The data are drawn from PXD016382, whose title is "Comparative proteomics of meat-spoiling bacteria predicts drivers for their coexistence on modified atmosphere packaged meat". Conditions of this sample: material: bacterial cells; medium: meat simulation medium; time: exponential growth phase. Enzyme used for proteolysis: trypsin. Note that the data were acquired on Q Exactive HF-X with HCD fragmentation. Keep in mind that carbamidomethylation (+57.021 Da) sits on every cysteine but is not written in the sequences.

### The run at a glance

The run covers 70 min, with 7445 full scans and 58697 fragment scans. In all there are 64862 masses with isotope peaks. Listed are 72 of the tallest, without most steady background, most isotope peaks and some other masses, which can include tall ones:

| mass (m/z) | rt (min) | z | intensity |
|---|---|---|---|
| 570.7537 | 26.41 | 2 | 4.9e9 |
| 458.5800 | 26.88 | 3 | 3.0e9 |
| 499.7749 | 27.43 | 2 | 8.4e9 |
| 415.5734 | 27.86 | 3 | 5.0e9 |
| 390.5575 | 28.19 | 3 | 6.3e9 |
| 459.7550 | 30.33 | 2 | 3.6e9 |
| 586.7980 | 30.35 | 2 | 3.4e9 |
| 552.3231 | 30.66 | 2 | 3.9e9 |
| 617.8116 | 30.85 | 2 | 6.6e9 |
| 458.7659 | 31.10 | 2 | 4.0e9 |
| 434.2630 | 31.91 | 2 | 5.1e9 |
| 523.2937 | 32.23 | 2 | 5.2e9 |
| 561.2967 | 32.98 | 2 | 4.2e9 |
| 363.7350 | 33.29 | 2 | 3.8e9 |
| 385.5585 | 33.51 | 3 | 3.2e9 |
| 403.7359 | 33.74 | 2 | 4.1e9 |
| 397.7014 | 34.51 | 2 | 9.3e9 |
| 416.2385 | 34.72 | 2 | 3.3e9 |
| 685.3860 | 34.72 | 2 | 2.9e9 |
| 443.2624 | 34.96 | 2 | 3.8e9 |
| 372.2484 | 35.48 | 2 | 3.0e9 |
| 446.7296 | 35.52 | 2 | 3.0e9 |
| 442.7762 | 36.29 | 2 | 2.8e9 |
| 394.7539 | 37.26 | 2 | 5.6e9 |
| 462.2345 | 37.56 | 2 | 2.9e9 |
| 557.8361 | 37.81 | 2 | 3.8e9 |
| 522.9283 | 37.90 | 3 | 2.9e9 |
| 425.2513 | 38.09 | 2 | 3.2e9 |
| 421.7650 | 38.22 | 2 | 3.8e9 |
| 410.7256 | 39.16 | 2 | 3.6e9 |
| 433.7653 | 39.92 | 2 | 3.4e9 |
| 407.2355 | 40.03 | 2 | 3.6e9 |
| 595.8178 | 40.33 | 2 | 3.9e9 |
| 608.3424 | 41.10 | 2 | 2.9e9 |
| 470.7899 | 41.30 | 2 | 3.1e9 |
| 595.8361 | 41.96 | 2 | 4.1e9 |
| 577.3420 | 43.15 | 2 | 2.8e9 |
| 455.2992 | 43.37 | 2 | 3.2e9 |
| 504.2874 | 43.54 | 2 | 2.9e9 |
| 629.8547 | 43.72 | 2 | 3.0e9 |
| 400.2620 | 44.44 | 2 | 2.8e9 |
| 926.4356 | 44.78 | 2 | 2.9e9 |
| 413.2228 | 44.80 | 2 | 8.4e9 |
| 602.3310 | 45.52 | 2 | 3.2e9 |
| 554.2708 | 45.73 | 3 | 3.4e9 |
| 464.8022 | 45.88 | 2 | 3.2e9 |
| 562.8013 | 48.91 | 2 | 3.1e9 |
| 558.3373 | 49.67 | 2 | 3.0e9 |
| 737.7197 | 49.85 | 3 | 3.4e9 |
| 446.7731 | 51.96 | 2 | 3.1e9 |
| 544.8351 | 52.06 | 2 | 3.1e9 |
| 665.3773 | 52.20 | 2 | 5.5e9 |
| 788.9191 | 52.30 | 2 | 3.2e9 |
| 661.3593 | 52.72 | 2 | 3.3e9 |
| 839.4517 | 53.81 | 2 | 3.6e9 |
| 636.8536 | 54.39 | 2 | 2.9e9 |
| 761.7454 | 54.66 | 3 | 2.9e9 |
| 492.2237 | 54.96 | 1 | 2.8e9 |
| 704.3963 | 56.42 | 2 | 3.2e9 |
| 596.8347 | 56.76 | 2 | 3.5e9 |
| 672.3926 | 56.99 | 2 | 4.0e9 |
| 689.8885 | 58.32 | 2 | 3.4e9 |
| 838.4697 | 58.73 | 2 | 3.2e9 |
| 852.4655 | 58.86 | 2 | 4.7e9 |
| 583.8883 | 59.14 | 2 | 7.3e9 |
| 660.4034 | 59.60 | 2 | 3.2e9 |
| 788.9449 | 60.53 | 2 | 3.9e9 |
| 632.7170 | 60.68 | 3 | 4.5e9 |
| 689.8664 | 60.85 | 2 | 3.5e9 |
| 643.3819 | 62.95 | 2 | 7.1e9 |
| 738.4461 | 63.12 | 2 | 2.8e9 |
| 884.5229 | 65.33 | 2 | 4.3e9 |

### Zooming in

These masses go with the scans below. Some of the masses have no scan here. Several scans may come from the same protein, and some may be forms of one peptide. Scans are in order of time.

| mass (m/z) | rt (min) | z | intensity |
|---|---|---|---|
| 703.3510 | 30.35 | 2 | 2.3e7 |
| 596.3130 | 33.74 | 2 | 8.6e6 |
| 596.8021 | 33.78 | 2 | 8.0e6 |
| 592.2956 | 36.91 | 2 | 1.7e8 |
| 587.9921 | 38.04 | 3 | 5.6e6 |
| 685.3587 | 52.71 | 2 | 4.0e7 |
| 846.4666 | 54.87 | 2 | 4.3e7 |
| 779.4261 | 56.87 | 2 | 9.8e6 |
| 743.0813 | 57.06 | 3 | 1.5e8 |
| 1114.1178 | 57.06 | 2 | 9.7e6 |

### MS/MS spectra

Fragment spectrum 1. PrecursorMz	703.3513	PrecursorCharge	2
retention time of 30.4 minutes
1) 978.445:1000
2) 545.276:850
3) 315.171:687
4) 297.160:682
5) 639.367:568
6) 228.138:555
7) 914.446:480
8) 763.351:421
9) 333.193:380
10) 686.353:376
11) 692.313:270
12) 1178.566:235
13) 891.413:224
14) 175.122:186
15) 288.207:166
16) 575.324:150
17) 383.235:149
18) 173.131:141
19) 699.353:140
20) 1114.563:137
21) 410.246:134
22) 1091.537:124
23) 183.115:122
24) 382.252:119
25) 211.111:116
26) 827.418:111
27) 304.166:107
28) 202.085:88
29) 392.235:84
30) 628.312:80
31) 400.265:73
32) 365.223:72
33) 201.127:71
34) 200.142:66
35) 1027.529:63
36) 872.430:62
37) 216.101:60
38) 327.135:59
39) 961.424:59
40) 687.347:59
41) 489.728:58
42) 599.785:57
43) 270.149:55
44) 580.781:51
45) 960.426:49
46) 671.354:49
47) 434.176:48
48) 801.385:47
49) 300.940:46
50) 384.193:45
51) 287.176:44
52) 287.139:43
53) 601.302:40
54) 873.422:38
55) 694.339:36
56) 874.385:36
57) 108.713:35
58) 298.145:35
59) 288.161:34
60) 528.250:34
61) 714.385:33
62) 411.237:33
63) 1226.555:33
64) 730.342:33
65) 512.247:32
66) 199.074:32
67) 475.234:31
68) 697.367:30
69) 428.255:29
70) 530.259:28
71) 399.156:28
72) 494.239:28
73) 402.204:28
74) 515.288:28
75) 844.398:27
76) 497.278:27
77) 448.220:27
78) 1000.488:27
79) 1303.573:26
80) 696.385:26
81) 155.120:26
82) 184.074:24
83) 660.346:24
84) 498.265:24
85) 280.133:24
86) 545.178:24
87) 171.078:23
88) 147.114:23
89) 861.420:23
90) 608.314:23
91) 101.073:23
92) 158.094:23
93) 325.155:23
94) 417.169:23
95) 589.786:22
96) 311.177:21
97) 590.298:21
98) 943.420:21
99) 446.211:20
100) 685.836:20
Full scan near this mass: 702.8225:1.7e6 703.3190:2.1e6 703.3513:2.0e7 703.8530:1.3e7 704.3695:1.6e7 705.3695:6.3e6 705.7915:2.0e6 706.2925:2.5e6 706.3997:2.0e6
Possible identities:
1. LNSISQAM[Oxidation]PDGTR	99%
Source protein: Pyruvate carboxylase (CNY62_02285, A0A1D2LTM3)
Annotated peaks: 101.073 -> Imm-Q, 158.094 -> y1-NH3, 173.131 -> int(SI-CO), 175.122 -> y1, 183.115 -> int(SI-H2O), 184.074 -> int(NS-H2O), 200.142 -> a2, 201.127 -> int(SI), 202.085 -> int(NS), 211.111 -> b2-NH3, 216.101 -> int(SQ), 228.138 -> b2, 270.149 -> int(SIS-H2O), 287.139 -> int(SQA), 287.176 -> a3, 288.161 -> int(SIS), 297.160 -> b3-H2O, 298.145 -> b3-NH3, 315.171 -> b3, 333.193 -> y3, 402.204 -> int(NSIS), 410.246 -> b4-H2O, 428.255 -> b4, 434.176 -> int(SQAM[Oxidation]), 446.211 -> y8++, 448.220 -> y4, 489.728 -> y9++, 497.278 -> b5-H2O, 498.265 -> b5-NH3, 515.288 -> b5, 528.250 -> y5-NH3, 545.276 -> y5, 580.781 -> y11-H2O++, 589.786 -> y11++, 628.312 -> y6-CH4SO, 671.354 -> prec-CH4SO++, 692.313 -> y6, 694.339 -> prec-H2O++, 696.385 -> b7-H2O, 697.367 -> b7-NH3, 699.353 -> y7-CH4SO, 714.385 -> b7, 763.351 -> y7, 827.418 -> y8-CH4SO, 844.398 -> b8-NH3, 861.420 -> b8, 874.385 -> y8-NH3, 891.413 -> y8, 914.446 -> y9-CH4SO, 960.426 -> y9-H2O, 961.424 -> y9-NH3, 978.445 -> y9, 1027.529 -> y10-CH4SO, 1091.537 -> y10, 1114.563 -> y11-CH4SO, 1178.566 -> y11

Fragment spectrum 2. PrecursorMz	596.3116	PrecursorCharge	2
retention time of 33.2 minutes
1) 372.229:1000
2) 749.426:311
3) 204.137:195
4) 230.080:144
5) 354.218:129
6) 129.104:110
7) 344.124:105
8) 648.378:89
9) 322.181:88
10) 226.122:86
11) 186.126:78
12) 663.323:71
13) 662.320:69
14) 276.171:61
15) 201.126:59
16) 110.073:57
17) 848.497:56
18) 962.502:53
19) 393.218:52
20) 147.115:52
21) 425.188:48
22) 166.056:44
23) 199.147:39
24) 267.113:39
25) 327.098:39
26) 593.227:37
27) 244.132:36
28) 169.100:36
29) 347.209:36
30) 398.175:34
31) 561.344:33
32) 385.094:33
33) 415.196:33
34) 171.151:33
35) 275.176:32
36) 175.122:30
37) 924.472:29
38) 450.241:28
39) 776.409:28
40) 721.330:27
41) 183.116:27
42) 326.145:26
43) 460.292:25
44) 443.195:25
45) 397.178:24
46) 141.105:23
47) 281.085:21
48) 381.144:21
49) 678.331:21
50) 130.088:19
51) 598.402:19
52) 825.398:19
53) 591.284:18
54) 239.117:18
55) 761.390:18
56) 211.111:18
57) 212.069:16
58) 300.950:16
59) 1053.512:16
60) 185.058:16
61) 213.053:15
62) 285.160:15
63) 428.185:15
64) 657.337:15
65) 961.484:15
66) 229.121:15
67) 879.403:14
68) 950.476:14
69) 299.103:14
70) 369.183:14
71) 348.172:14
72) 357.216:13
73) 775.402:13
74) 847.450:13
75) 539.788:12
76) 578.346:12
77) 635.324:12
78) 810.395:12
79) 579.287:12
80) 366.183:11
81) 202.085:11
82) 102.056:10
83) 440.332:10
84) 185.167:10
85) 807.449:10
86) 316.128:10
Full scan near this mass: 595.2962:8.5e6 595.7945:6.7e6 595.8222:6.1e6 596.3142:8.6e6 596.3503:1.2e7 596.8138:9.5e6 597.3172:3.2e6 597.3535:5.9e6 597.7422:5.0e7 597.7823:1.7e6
Possible identities:
1. DNNVTSTIATR	99%
Source protein: Pyruvate carboxylase (CNY62_02285, A0A1D2LTM3)
Annotated peaks: 175.122 -> y1, 202.085 -> a2, 212.069 -> b2-H2O, 213.053 -> b2-NH3, 230.080 -> b2, 276.171 -> y2, 316.128 -> a3, 327.098 -> b3-NH3, 344.124 -> b3, 347.209 -> y3, 415.196 -> a4, 425.188 -> b4-H2O, 443.195 -> b4, 460.292 -> y4, 561.344 -> y5, 648.378 -> y6, 749.426 -> y7, 848.497 -> y8
Likely interfering peptide: HEVFPYNER, charge 2, m/z 595.79; its peaks: 267.113 -> b2, 366.183 -> b3, 678.331 -> y5, 825.398 -> y6, 924.472 -> y7, 1053.512 -> y8

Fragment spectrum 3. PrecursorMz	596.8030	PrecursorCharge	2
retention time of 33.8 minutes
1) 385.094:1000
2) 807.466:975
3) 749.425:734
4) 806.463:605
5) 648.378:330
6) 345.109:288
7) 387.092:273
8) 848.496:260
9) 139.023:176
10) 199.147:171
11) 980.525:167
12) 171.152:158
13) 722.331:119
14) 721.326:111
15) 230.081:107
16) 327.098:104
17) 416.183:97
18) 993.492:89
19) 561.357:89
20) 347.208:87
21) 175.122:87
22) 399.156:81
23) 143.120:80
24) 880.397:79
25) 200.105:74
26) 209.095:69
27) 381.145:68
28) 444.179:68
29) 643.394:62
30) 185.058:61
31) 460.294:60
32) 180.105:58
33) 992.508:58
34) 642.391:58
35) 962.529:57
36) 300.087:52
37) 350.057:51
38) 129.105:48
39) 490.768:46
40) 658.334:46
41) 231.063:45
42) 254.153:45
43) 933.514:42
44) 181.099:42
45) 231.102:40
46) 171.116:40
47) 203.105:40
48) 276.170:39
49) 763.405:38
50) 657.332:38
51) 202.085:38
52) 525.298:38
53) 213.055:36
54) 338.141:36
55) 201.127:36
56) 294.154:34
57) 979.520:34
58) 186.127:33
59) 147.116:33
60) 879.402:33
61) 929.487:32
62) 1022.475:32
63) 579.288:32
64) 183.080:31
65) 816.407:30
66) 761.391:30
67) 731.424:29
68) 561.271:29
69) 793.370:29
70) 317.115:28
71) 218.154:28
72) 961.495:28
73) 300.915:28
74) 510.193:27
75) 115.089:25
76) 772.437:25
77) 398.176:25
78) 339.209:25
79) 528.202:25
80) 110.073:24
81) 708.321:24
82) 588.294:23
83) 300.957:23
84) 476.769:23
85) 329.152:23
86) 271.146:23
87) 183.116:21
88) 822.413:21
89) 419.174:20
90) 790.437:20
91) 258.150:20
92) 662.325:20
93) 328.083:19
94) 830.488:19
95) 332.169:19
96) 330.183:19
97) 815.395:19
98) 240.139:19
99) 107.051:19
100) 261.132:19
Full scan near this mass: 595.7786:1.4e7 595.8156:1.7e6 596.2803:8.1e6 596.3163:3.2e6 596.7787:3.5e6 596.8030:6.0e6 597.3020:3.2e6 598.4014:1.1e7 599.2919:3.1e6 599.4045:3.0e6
Against scan 2, this peptide measures about 0.98 Da heavier. Shared peaks include scan 2's y1, y2, y3, y4, y6, y7 and y8. Moved by the same mass: scan 2's b2 to 231.063, b3 to 345.109, b4 to 444.179.
Possible identities:
1. DN[Deamidated]NVTSTIATR	90%
2. DNN[Deamidated]VTSTIATR	10%
Source protein: Pyruvate carboxylase (CNY62_02285, A0A1D2LTM3)
Annotated peaks for the leading candidate: 175.122 -> y1, 213.055 -> b2-H2O, 231.063 -> b2, 276.170 -> y2, 317.115 -> a3, 327.098 -> b3-H2O, 328.083 -> b3-NH3, 329.152 -> int(N[Deamidated]NV), 330.183 -> y3-NH3, 345.109 -> b3, 347.208 -> y3, 416.183 -> a4, 444.179 -> b4, 460.294 -> y4, 528.202 -> b5-NH3, 588.294 -> prec-NH3++, 648.378 -> y6, 731.424 -> y7-H2O, 749.425 -> y7, 830.488 -> y8-H2O, 848.496 -> y8, 962.529 -> y9

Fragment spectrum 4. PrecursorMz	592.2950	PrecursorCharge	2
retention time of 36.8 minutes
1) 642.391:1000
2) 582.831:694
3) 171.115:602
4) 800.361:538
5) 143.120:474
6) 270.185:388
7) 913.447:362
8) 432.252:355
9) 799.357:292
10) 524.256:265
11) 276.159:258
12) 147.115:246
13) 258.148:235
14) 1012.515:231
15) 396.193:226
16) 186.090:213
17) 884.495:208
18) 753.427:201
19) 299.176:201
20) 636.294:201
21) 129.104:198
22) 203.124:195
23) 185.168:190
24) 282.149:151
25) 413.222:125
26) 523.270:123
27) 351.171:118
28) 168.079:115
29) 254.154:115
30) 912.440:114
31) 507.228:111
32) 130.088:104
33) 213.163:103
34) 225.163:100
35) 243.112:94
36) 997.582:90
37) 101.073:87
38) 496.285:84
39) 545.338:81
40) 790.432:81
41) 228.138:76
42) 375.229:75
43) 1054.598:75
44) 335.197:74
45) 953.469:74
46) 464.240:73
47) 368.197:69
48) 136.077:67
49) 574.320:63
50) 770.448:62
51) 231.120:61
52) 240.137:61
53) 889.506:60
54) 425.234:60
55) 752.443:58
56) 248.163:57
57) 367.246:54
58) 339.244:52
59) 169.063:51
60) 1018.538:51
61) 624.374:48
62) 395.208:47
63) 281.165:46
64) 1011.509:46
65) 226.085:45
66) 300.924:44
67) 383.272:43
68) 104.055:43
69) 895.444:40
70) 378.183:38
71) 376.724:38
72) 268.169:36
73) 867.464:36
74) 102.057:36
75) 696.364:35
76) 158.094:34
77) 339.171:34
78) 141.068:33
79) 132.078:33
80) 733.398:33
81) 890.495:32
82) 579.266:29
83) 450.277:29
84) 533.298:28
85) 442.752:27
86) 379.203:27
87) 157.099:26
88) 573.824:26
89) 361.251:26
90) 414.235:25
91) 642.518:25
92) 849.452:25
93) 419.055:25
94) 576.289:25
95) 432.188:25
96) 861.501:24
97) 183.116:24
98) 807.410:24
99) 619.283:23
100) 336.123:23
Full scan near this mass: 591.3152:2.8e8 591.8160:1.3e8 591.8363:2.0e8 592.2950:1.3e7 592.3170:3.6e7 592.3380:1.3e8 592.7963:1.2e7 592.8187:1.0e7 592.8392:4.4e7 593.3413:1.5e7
Possible identities:
1. MVEQYGDLTK	90%
Source protein: Pyruvate carboxylase (CNY62_02285, A0A1D2LTM3)
Annotated peaks: 101.073 -> Imm-Q, 102.057 -> Imm-E, 104.055 -> Imm-M, 129.104 -> y1-H2O, 130.088 -> y1-NH3, 136.077 -> Imm-Y, 147.115 -> y1, 203.124 -> a2, 231.120 -> b2, 248.163 -> y2, 258.148 -> y5-H2O++, 361.251 -> y3, 533.298 -> y5, 696.364 -> y6, 807.410 -> y7-NH3, 953.469 -> y8
Likely interfering peptide: QGLNQPLGVEK, charge 2, m/z 591.84; its peaks: 186.090 -> b2, 276.159 -> y2, 299.176 -> b3, 375.229 -> y3, 413.222 -> b4, 432.252 -> y4, 545.338 -> y5, 642.391 -> y6, 770.448 -> y7, 884.495 -> y8, 997.582 -> y9, 1054.598 -> y10

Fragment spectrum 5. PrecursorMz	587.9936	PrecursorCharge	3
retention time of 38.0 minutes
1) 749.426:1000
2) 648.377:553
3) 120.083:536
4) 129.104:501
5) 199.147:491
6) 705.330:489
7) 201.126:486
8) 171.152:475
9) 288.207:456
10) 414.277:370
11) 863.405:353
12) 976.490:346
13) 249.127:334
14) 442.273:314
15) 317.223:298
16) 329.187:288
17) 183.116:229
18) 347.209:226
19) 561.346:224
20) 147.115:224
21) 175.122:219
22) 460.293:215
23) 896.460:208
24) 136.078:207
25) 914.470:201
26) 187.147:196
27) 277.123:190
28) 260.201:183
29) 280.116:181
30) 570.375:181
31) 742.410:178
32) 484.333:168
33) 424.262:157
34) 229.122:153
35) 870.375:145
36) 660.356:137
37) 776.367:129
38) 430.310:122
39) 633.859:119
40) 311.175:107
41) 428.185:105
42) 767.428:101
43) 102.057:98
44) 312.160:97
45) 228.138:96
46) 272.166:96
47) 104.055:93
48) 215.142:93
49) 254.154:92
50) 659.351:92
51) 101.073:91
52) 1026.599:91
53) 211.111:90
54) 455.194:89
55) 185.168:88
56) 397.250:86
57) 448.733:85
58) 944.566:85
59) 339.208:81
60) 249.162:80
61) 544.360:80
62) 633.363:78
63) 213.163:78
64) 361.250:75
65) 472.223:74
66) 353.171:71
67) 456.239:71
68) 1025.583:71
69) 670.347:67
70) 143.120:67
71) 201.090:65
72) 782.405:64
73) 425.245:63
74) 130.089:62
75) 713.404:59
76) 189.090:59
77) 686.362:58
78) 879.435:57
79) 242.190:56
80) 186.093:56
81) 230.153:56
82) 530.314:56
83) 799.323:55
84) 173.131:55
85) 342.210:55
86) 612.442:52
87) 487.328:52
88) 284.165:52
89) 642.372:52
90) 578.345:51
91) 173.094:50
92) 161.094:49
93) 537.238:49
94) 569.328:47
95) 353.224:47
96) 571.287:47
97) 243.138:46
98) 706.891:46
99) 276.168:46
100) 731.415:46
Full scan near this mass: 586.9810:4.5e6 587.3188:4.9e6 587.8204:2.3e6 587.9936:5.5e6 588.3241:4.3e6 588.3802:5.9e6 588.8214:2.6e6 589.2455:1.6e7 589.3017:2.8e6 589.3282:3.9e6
Relative to scan 2, the neutral mass is about 570.35 Da heavier. Shared peaks include scan 2's y1, y2, y3, y4, y5, y6 and y7. Shifted by that mass: that scan's b3 to 914.470 (b8 here).
Possible identities:
1. EVTIKDNNVTSTIATR	99%
Source protein: Pyruvate carboxylase (CNY62_02285, A0A1D2LTM3)
Annotated peaks: 102.057 -> a1, 175.122 -> y1, 201.126 -> a2, 211.111 -> b2-H2O, 229.122 -> b2, 272.166 -> y5-H2O++, 276.168 -> y2, 312.160 -> b3-H2O, 347.209 -> y3, 425.245 -> b4-H2O, 448.733 -> b8-H2O++, 460.293 -> y4, 472.223 -> int(KDNN), 561.346 -> y5, 648.377 -> y6, 660.356 -> y12++, 731.415 -> y7-H2O, 749.426 -> y7, 767.428 -> y14++, 896.460 -> b8-H2O, 914.470 -> b8
Likely interfering peptide: VVISAPASGDMK, charge 2, m/z 587.82; its peaks: 147.115 -> y1, 199.147 -> b2, 537.238 -> y5, 705.330 -> y7, 776.367 -> y8, 863.405 -> y9, 976.490 -> y10

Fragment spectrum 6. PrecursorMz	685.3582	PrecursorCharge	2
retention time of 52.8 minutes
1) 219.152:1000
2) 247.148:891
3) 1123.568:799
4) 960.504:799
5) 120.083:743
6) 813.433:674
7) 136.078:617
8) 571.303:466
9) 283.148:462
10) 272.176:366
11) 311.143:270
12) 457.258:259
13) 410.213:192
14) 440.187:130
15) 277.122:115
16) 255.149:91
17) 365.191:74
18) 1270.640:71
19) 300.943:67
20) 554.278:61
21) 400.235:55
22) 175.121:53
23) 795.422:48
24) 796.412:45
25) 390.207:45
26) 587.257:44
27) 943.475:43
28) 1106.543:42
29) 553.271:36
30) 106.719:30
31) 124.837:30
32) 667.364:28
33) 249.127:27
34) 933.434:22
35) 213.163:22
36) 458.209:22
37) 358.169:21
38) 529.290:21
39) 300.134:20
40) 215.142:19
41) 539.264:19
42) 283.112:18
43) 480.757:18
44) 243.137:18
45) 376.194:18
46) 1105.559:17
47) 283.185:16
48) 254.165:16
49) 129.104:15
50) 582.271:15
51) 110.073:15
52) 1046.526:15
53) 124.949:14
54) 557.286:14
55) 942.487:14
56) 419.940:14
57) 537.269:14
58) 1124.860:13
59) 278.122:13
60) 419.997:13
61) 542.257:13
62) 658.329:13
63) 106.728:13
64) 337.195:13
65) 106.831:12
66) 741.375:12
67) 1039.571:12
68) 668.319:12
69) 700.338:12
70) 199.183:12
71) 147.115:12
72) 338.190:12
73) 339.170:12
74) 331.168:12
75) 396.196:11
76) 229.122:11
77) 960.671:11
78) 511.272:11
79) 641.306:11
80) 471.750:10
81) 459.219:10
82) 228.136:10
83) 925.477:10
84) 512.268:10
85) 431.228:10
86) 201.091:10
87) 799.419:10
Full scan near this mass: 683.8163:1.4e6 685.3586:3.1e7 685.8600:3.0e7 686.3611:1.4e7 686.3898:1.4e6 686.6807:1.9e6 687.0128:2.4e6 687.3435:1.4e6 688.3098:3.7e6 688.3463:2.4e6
Possible identities:
1. VFYFELNGQPR	99%
Source protein: Pyruvate carboxylase (CNY62_02285, A0A1D2LTM3)
Annotated peaks: 120.083 -> Imm-F, 136.078 -> Imm-Y, 175.121 -> y1, 215.142 -> int(EL-CO), 219.152 -> a2, 228.136 -> int(LN), 243.137 -> int(EL), 247.148 -> b2, 249.127 -> int(FE-CO), 254.165 -> y2-H2O, 255.149 -> y2-NH3, 272.176 -> y2, 277.122 -> int(FE), 283.148 -> int(FY-CO), 300.134 -> int(NGQ), 311.143 -> int(FY), 390.207 -> int(FEL), 400.235 -> y3, 410.213 -> b3, 440.187 -> int(YFE), 457.258 -> y4, 471.750 -> y8-H2O++, 480.757 -> y8++, 529.290 -> a4, 553.271 -> int(YFEL), 554.278 -> y5-NH3, 557.286 -> b4, 571.303 -> y5, 587.257 -> int(FYFE), 667.364 -> y6-NH3, 668.319 -> b5-H2O, 795.422 -> y7-H2O, 796.412 -> y7-NH3, 799.419 -> b6, 813.433 -> y7, 942.487 -> y8-H2O, 943.475 -> y8-NH3, 960.504 -> y8, 1105.559 -> y9-H2O, 1106.543 -> y9-NH3, 1123.568 -> y9, 1270.640 -> y10

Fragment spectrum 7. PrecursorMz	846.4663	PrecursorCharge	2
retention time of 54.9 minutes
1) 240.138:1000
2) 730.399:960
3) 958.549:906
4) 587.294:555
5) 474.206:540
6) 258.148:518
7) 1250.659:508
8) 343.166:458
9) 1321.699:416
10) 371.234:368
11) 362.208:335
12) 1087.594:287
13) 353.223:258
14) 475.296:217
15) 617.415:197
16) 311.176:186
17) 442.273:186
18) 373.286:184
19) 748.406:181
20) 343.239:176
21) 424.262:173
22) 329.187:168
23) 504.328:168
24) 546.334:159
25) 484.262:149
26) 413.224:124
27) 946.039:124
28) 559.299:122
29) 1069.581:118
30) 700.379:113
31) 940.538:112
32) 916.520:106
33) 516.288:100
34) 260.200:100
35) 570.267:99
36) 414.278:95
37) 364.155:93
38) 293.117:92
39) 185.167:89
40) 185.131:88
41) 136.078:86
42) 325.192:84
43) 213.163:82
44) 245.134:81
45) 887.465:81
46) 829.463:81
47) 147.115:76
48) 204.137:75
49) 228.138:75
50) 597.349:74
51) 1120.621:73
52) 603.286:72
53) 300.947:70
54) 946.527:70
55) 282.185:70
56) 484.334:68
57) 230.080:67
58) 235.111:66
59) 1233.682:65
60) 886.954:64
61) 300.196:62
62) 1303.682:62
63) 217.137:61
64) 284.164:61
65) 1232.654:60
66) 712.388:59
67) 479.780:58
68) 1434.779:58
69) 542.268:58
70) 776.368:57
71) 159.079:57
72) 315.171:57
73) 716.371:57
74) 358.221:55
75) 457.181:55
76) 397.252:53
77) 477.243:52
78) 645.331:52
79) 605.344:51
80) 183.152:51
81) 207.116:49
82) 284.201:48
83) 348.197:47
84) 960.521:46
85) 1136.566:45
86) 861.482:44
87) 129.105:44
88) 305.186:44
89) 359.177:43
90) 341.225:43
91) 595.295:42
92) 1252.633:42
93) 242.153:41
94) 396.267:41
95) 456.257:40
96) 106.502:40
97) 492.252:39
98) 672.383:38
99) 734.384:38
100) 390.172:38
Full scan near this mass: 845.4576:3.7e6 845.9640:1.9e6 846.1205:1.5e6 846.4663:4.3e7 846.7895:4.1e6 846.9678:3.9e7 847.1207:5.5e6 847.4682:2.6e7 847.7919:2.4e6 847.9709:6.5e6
Possible identities: not identified

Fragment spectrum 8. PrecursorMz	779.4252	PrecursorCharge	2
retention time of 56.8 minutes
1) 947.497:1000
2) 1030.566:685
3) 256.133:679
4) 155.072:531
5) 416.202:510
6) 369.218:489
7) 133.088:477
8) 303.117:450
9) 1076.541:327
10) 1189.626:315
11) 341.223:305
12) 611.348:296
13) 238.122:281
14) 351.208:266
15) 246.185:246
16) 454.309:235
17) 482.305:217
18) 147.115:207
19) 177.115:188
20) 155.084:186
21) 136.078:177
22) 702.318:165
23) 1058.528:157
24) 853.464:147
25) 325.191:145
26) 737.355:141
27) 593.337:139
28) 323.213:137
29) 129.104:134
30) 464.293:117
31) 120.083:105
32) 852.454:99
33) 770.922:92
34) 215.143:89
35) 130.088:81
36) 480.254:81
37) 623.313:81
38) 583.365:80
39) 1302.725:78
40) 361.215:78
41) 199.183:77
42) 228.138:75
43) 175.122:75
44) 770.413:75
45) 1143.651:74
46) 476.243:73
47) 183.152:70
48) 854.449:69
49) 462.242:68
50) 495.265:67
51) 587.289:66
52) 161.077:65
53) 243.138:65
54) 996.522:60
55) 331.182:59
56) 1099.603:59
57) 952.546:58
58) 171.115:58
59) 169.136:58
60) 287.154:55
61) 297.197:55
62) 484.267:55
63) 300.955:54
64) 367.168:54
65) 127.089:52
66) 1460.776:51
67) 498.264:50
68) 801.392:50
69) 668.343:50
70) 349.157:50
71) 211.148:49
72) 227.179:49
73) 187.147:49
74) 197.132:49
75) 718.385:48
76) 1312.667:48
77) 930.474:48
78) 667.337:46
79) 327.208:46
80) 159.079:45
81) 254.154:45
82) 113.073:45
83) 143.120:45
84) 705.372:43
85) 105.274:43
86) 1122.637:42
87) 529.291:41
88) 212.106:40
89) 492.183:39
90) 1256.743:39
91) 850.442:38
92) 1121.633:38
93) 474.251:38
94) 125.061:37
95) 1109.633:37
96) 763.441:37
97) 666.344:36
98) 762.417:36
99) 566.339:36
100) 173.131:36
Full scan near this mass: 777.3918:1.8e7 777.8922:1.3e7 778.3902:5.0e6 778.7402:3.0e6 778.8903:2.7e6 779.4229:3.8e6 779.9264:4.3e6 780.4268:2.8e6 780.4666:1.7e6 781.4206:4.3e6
Possible identities:
1. PGTLLEPINFDDVK	99%
Source protein: Pyruvate carboxylase (CNY62_02285, A0A1D2LTM3)
Annotated peaks: 120.083 -> Imm-F, 127.089 -> a2, 129.104 -> y1-H2O, 130.088 -> y1-NH3, 147.115 -> y1, 155.084 -> b2, 159.079 -> int(GT), 183.152 -> int(PI-CO), 187.147 -> int(TL-CO), 197.132 -> int(TL-H2O), 199.183 -> int(LL-CO), 211.148 -> int(PI), 215.143 -> int(TL), 227.179 -> int(LL), 228.138 -> a3, 238.122 -> b3-H2O, 243.138 -> int(LE), 246.185 -> y2, 256.133 -> b3, 325.191 -> int(PIN), 341.223 -> a4, 351.208 -> b4-H2O, 361.215 -> y3, 369.218 -> b4, 454.309 -> a5, 464.293 -> b5-H2O, 474.251 -> y8++, 476.243 -> y4, 482.305 -> b5, 492.183 -> int(NFDD), 587.289 -> int(PINFD), 593.337 -> b6-H2O, 611.348 -> b6, 623.313 -> y5, 702.318 -> int(PINFDD), 737.355 -> y6, 770.413 -> prec-H2O++, 850.442 -> y7, 930.474 -> y8-NH3, 947.497 -> y8, 1058.528 -> y9-H2O, 1076.541 -> y9, 1189.626 -> y10, 1312.667 -> b12, 1460.776 -> y13

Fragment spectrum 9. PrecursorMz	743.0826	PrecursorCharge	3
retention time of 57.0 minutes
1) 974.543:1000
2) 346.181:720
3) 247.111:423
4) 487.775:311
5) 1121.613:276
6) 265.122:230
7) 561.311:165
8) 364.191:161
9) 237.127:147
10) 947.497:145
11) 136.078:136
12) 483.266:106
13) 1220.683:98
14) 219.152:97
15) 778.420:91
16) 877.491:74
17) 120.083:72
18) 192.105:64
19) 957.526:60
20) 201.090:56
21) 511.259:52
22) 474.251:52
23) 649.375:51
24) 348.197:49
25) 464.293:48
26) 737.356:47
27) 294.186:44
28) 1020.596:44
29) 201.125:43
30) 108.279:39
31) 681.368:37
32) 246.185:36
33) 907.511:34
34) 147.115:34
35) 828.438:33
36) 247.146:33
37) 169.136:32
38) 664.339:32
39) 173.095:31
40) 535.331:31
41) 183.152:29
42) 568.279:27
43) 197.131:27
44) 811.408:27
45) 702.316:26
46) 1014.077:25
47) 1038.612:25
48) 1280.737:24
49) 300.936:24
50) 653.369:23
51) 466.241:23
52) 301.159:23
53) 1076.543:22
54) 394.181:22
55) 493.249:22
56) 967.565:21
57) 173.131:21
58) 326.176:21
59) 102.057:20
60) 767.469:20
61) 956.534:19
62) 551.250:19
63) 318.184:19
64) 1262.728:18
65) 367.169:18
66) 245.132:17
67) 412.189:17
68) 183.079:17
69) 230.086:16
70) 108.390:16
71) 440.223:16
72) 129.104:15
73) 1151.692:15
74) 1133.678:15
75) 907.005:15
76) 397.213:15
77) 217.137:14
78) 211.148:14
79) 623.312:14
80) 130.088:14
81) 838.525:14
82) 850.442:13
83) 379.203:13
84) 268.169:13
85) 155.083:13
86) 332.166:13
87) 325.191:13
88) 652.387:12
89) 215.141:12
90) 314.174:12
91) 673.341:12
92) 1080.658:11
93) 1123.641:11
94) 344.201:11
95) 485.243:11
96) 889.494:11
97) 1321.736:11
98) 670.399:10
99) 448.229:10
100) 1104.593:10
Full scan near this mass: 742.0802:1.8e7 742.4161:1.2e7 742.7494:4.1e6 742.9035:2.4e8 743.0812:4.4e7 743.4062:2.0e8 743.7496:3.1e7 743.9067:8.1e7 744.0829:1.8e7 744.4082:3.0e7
Against scan 8, this peptide measures about 669.39 Da heavier. Recurring here: scan 8's y1, y2, y5, y6, y7, y8, y8++ and y9. Shifted by that mass: that scan's b4 to 1038.612 (b10 here), b5 to 1151.692 (b11 here), b6 to 1280.737 (b12 here).
Possible identities:
1. EAITVRPGTLLEPINFDDVK	90%
Source protein: Pyruvate carboxylase (CNY62_02285, A0A1D2LTM3)
Annotated peaks: 102.057 -> a1, 120.083 -> Imm-F, 129.104 -> y1-H2O, 130.088 -> y1-NH3, 147.115 -> y1, 173.095 -> a2, 183.079 -> b2-H2O, 201.090 -> b2, 246.185 -> y2, 314.174 -> b3, 397.213 -> b4-H2O, 474.251 -> y8++, 623.312 -> y5, 652.387 -> b6-H2O, 653.369 -> b6-NH3, 670.399 -> b6, 737.356 -> y6, 850.442 -> y7, 907.005 -> y16++, 907.511 -> b9-H2O, 947.497 -> y8, 957.526 -> y17++, 1014.077 -> y18++, 1020.596 -> b10-H2O, 1038.612 -> b10, 1076.543 -> y9, 1133.678 -> b11-H2O, 1151.692 -> b11, 1262.728 -> b12-H2O, 1280.737 -> b12
Likely interfering peptide: YTVFPVENAGIFK, charge 2, m/z 742.91; its peaks: 265.122 -> b2, 294.186 -> y2, 364.191 -> b3, 464.293 -> y4, 511.259 -> b4, 535.331 -> y5, 649.375 -> y6, 778.420 -> y7, 877.491 -> y8, 974.543 -> y9, 1121.613 -> y10, 1220.683 -> y11, 1321.736 -> y12

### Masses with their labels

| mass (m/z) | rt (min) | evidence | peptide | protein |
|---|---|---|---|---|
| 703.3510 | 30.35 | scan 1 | LNSISQAM[Oxidation]PDGTR | Pyruvate carboxylase (A0A1D2LTM3) |
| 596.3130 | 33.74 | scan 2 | DNNVTSTIATR | Pyruvate carboxylase (A0A1D2LTM3) |
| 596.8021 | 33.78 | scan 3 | DN[Deamidated]NVTSTIATR (site uncertain) | Pyruvate carboxylase (A0A1D2LTM3) |
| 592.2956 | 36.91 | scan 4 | MVEQYGDLTK | Pyruvate carboxylase (A0A1D2LTM3) |
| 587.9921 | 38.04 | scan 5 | EVTIKDNNVTSTIATR | Pyruvate carboxylase (A0A1D2LTM3) |
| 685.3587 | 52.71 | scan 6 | VFYFELNGQPR | Pyruvate carboxylase (A0A1D2LTM3) |
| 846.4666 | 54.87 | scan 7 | unknown | - |
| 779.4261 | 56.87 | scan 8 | PGTLLEPINFDDVK | Pyruvate carboxylase (A0A1D2LTM3) |
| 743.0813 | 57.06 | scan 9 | EAITVRPGTLLEPINFDDVK | Pyruvate carboxylase (A0A1D2LTM3) |
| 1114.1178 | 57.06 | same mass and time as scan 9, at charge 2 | EAITVRPGTLLEPINFDDVK | Pyruvate carboxylase (A0A1D2LTM3) |

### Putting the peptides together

- Scans 1, 2, 3, 4, 5, 6, 8 and 9: 7 peptides of Pyruvate carboxylase (CNY62_02285, A0A1D2LTM3). These scans cover residues 938-957, 989-998 and 1028-1067 of its 1144 residues.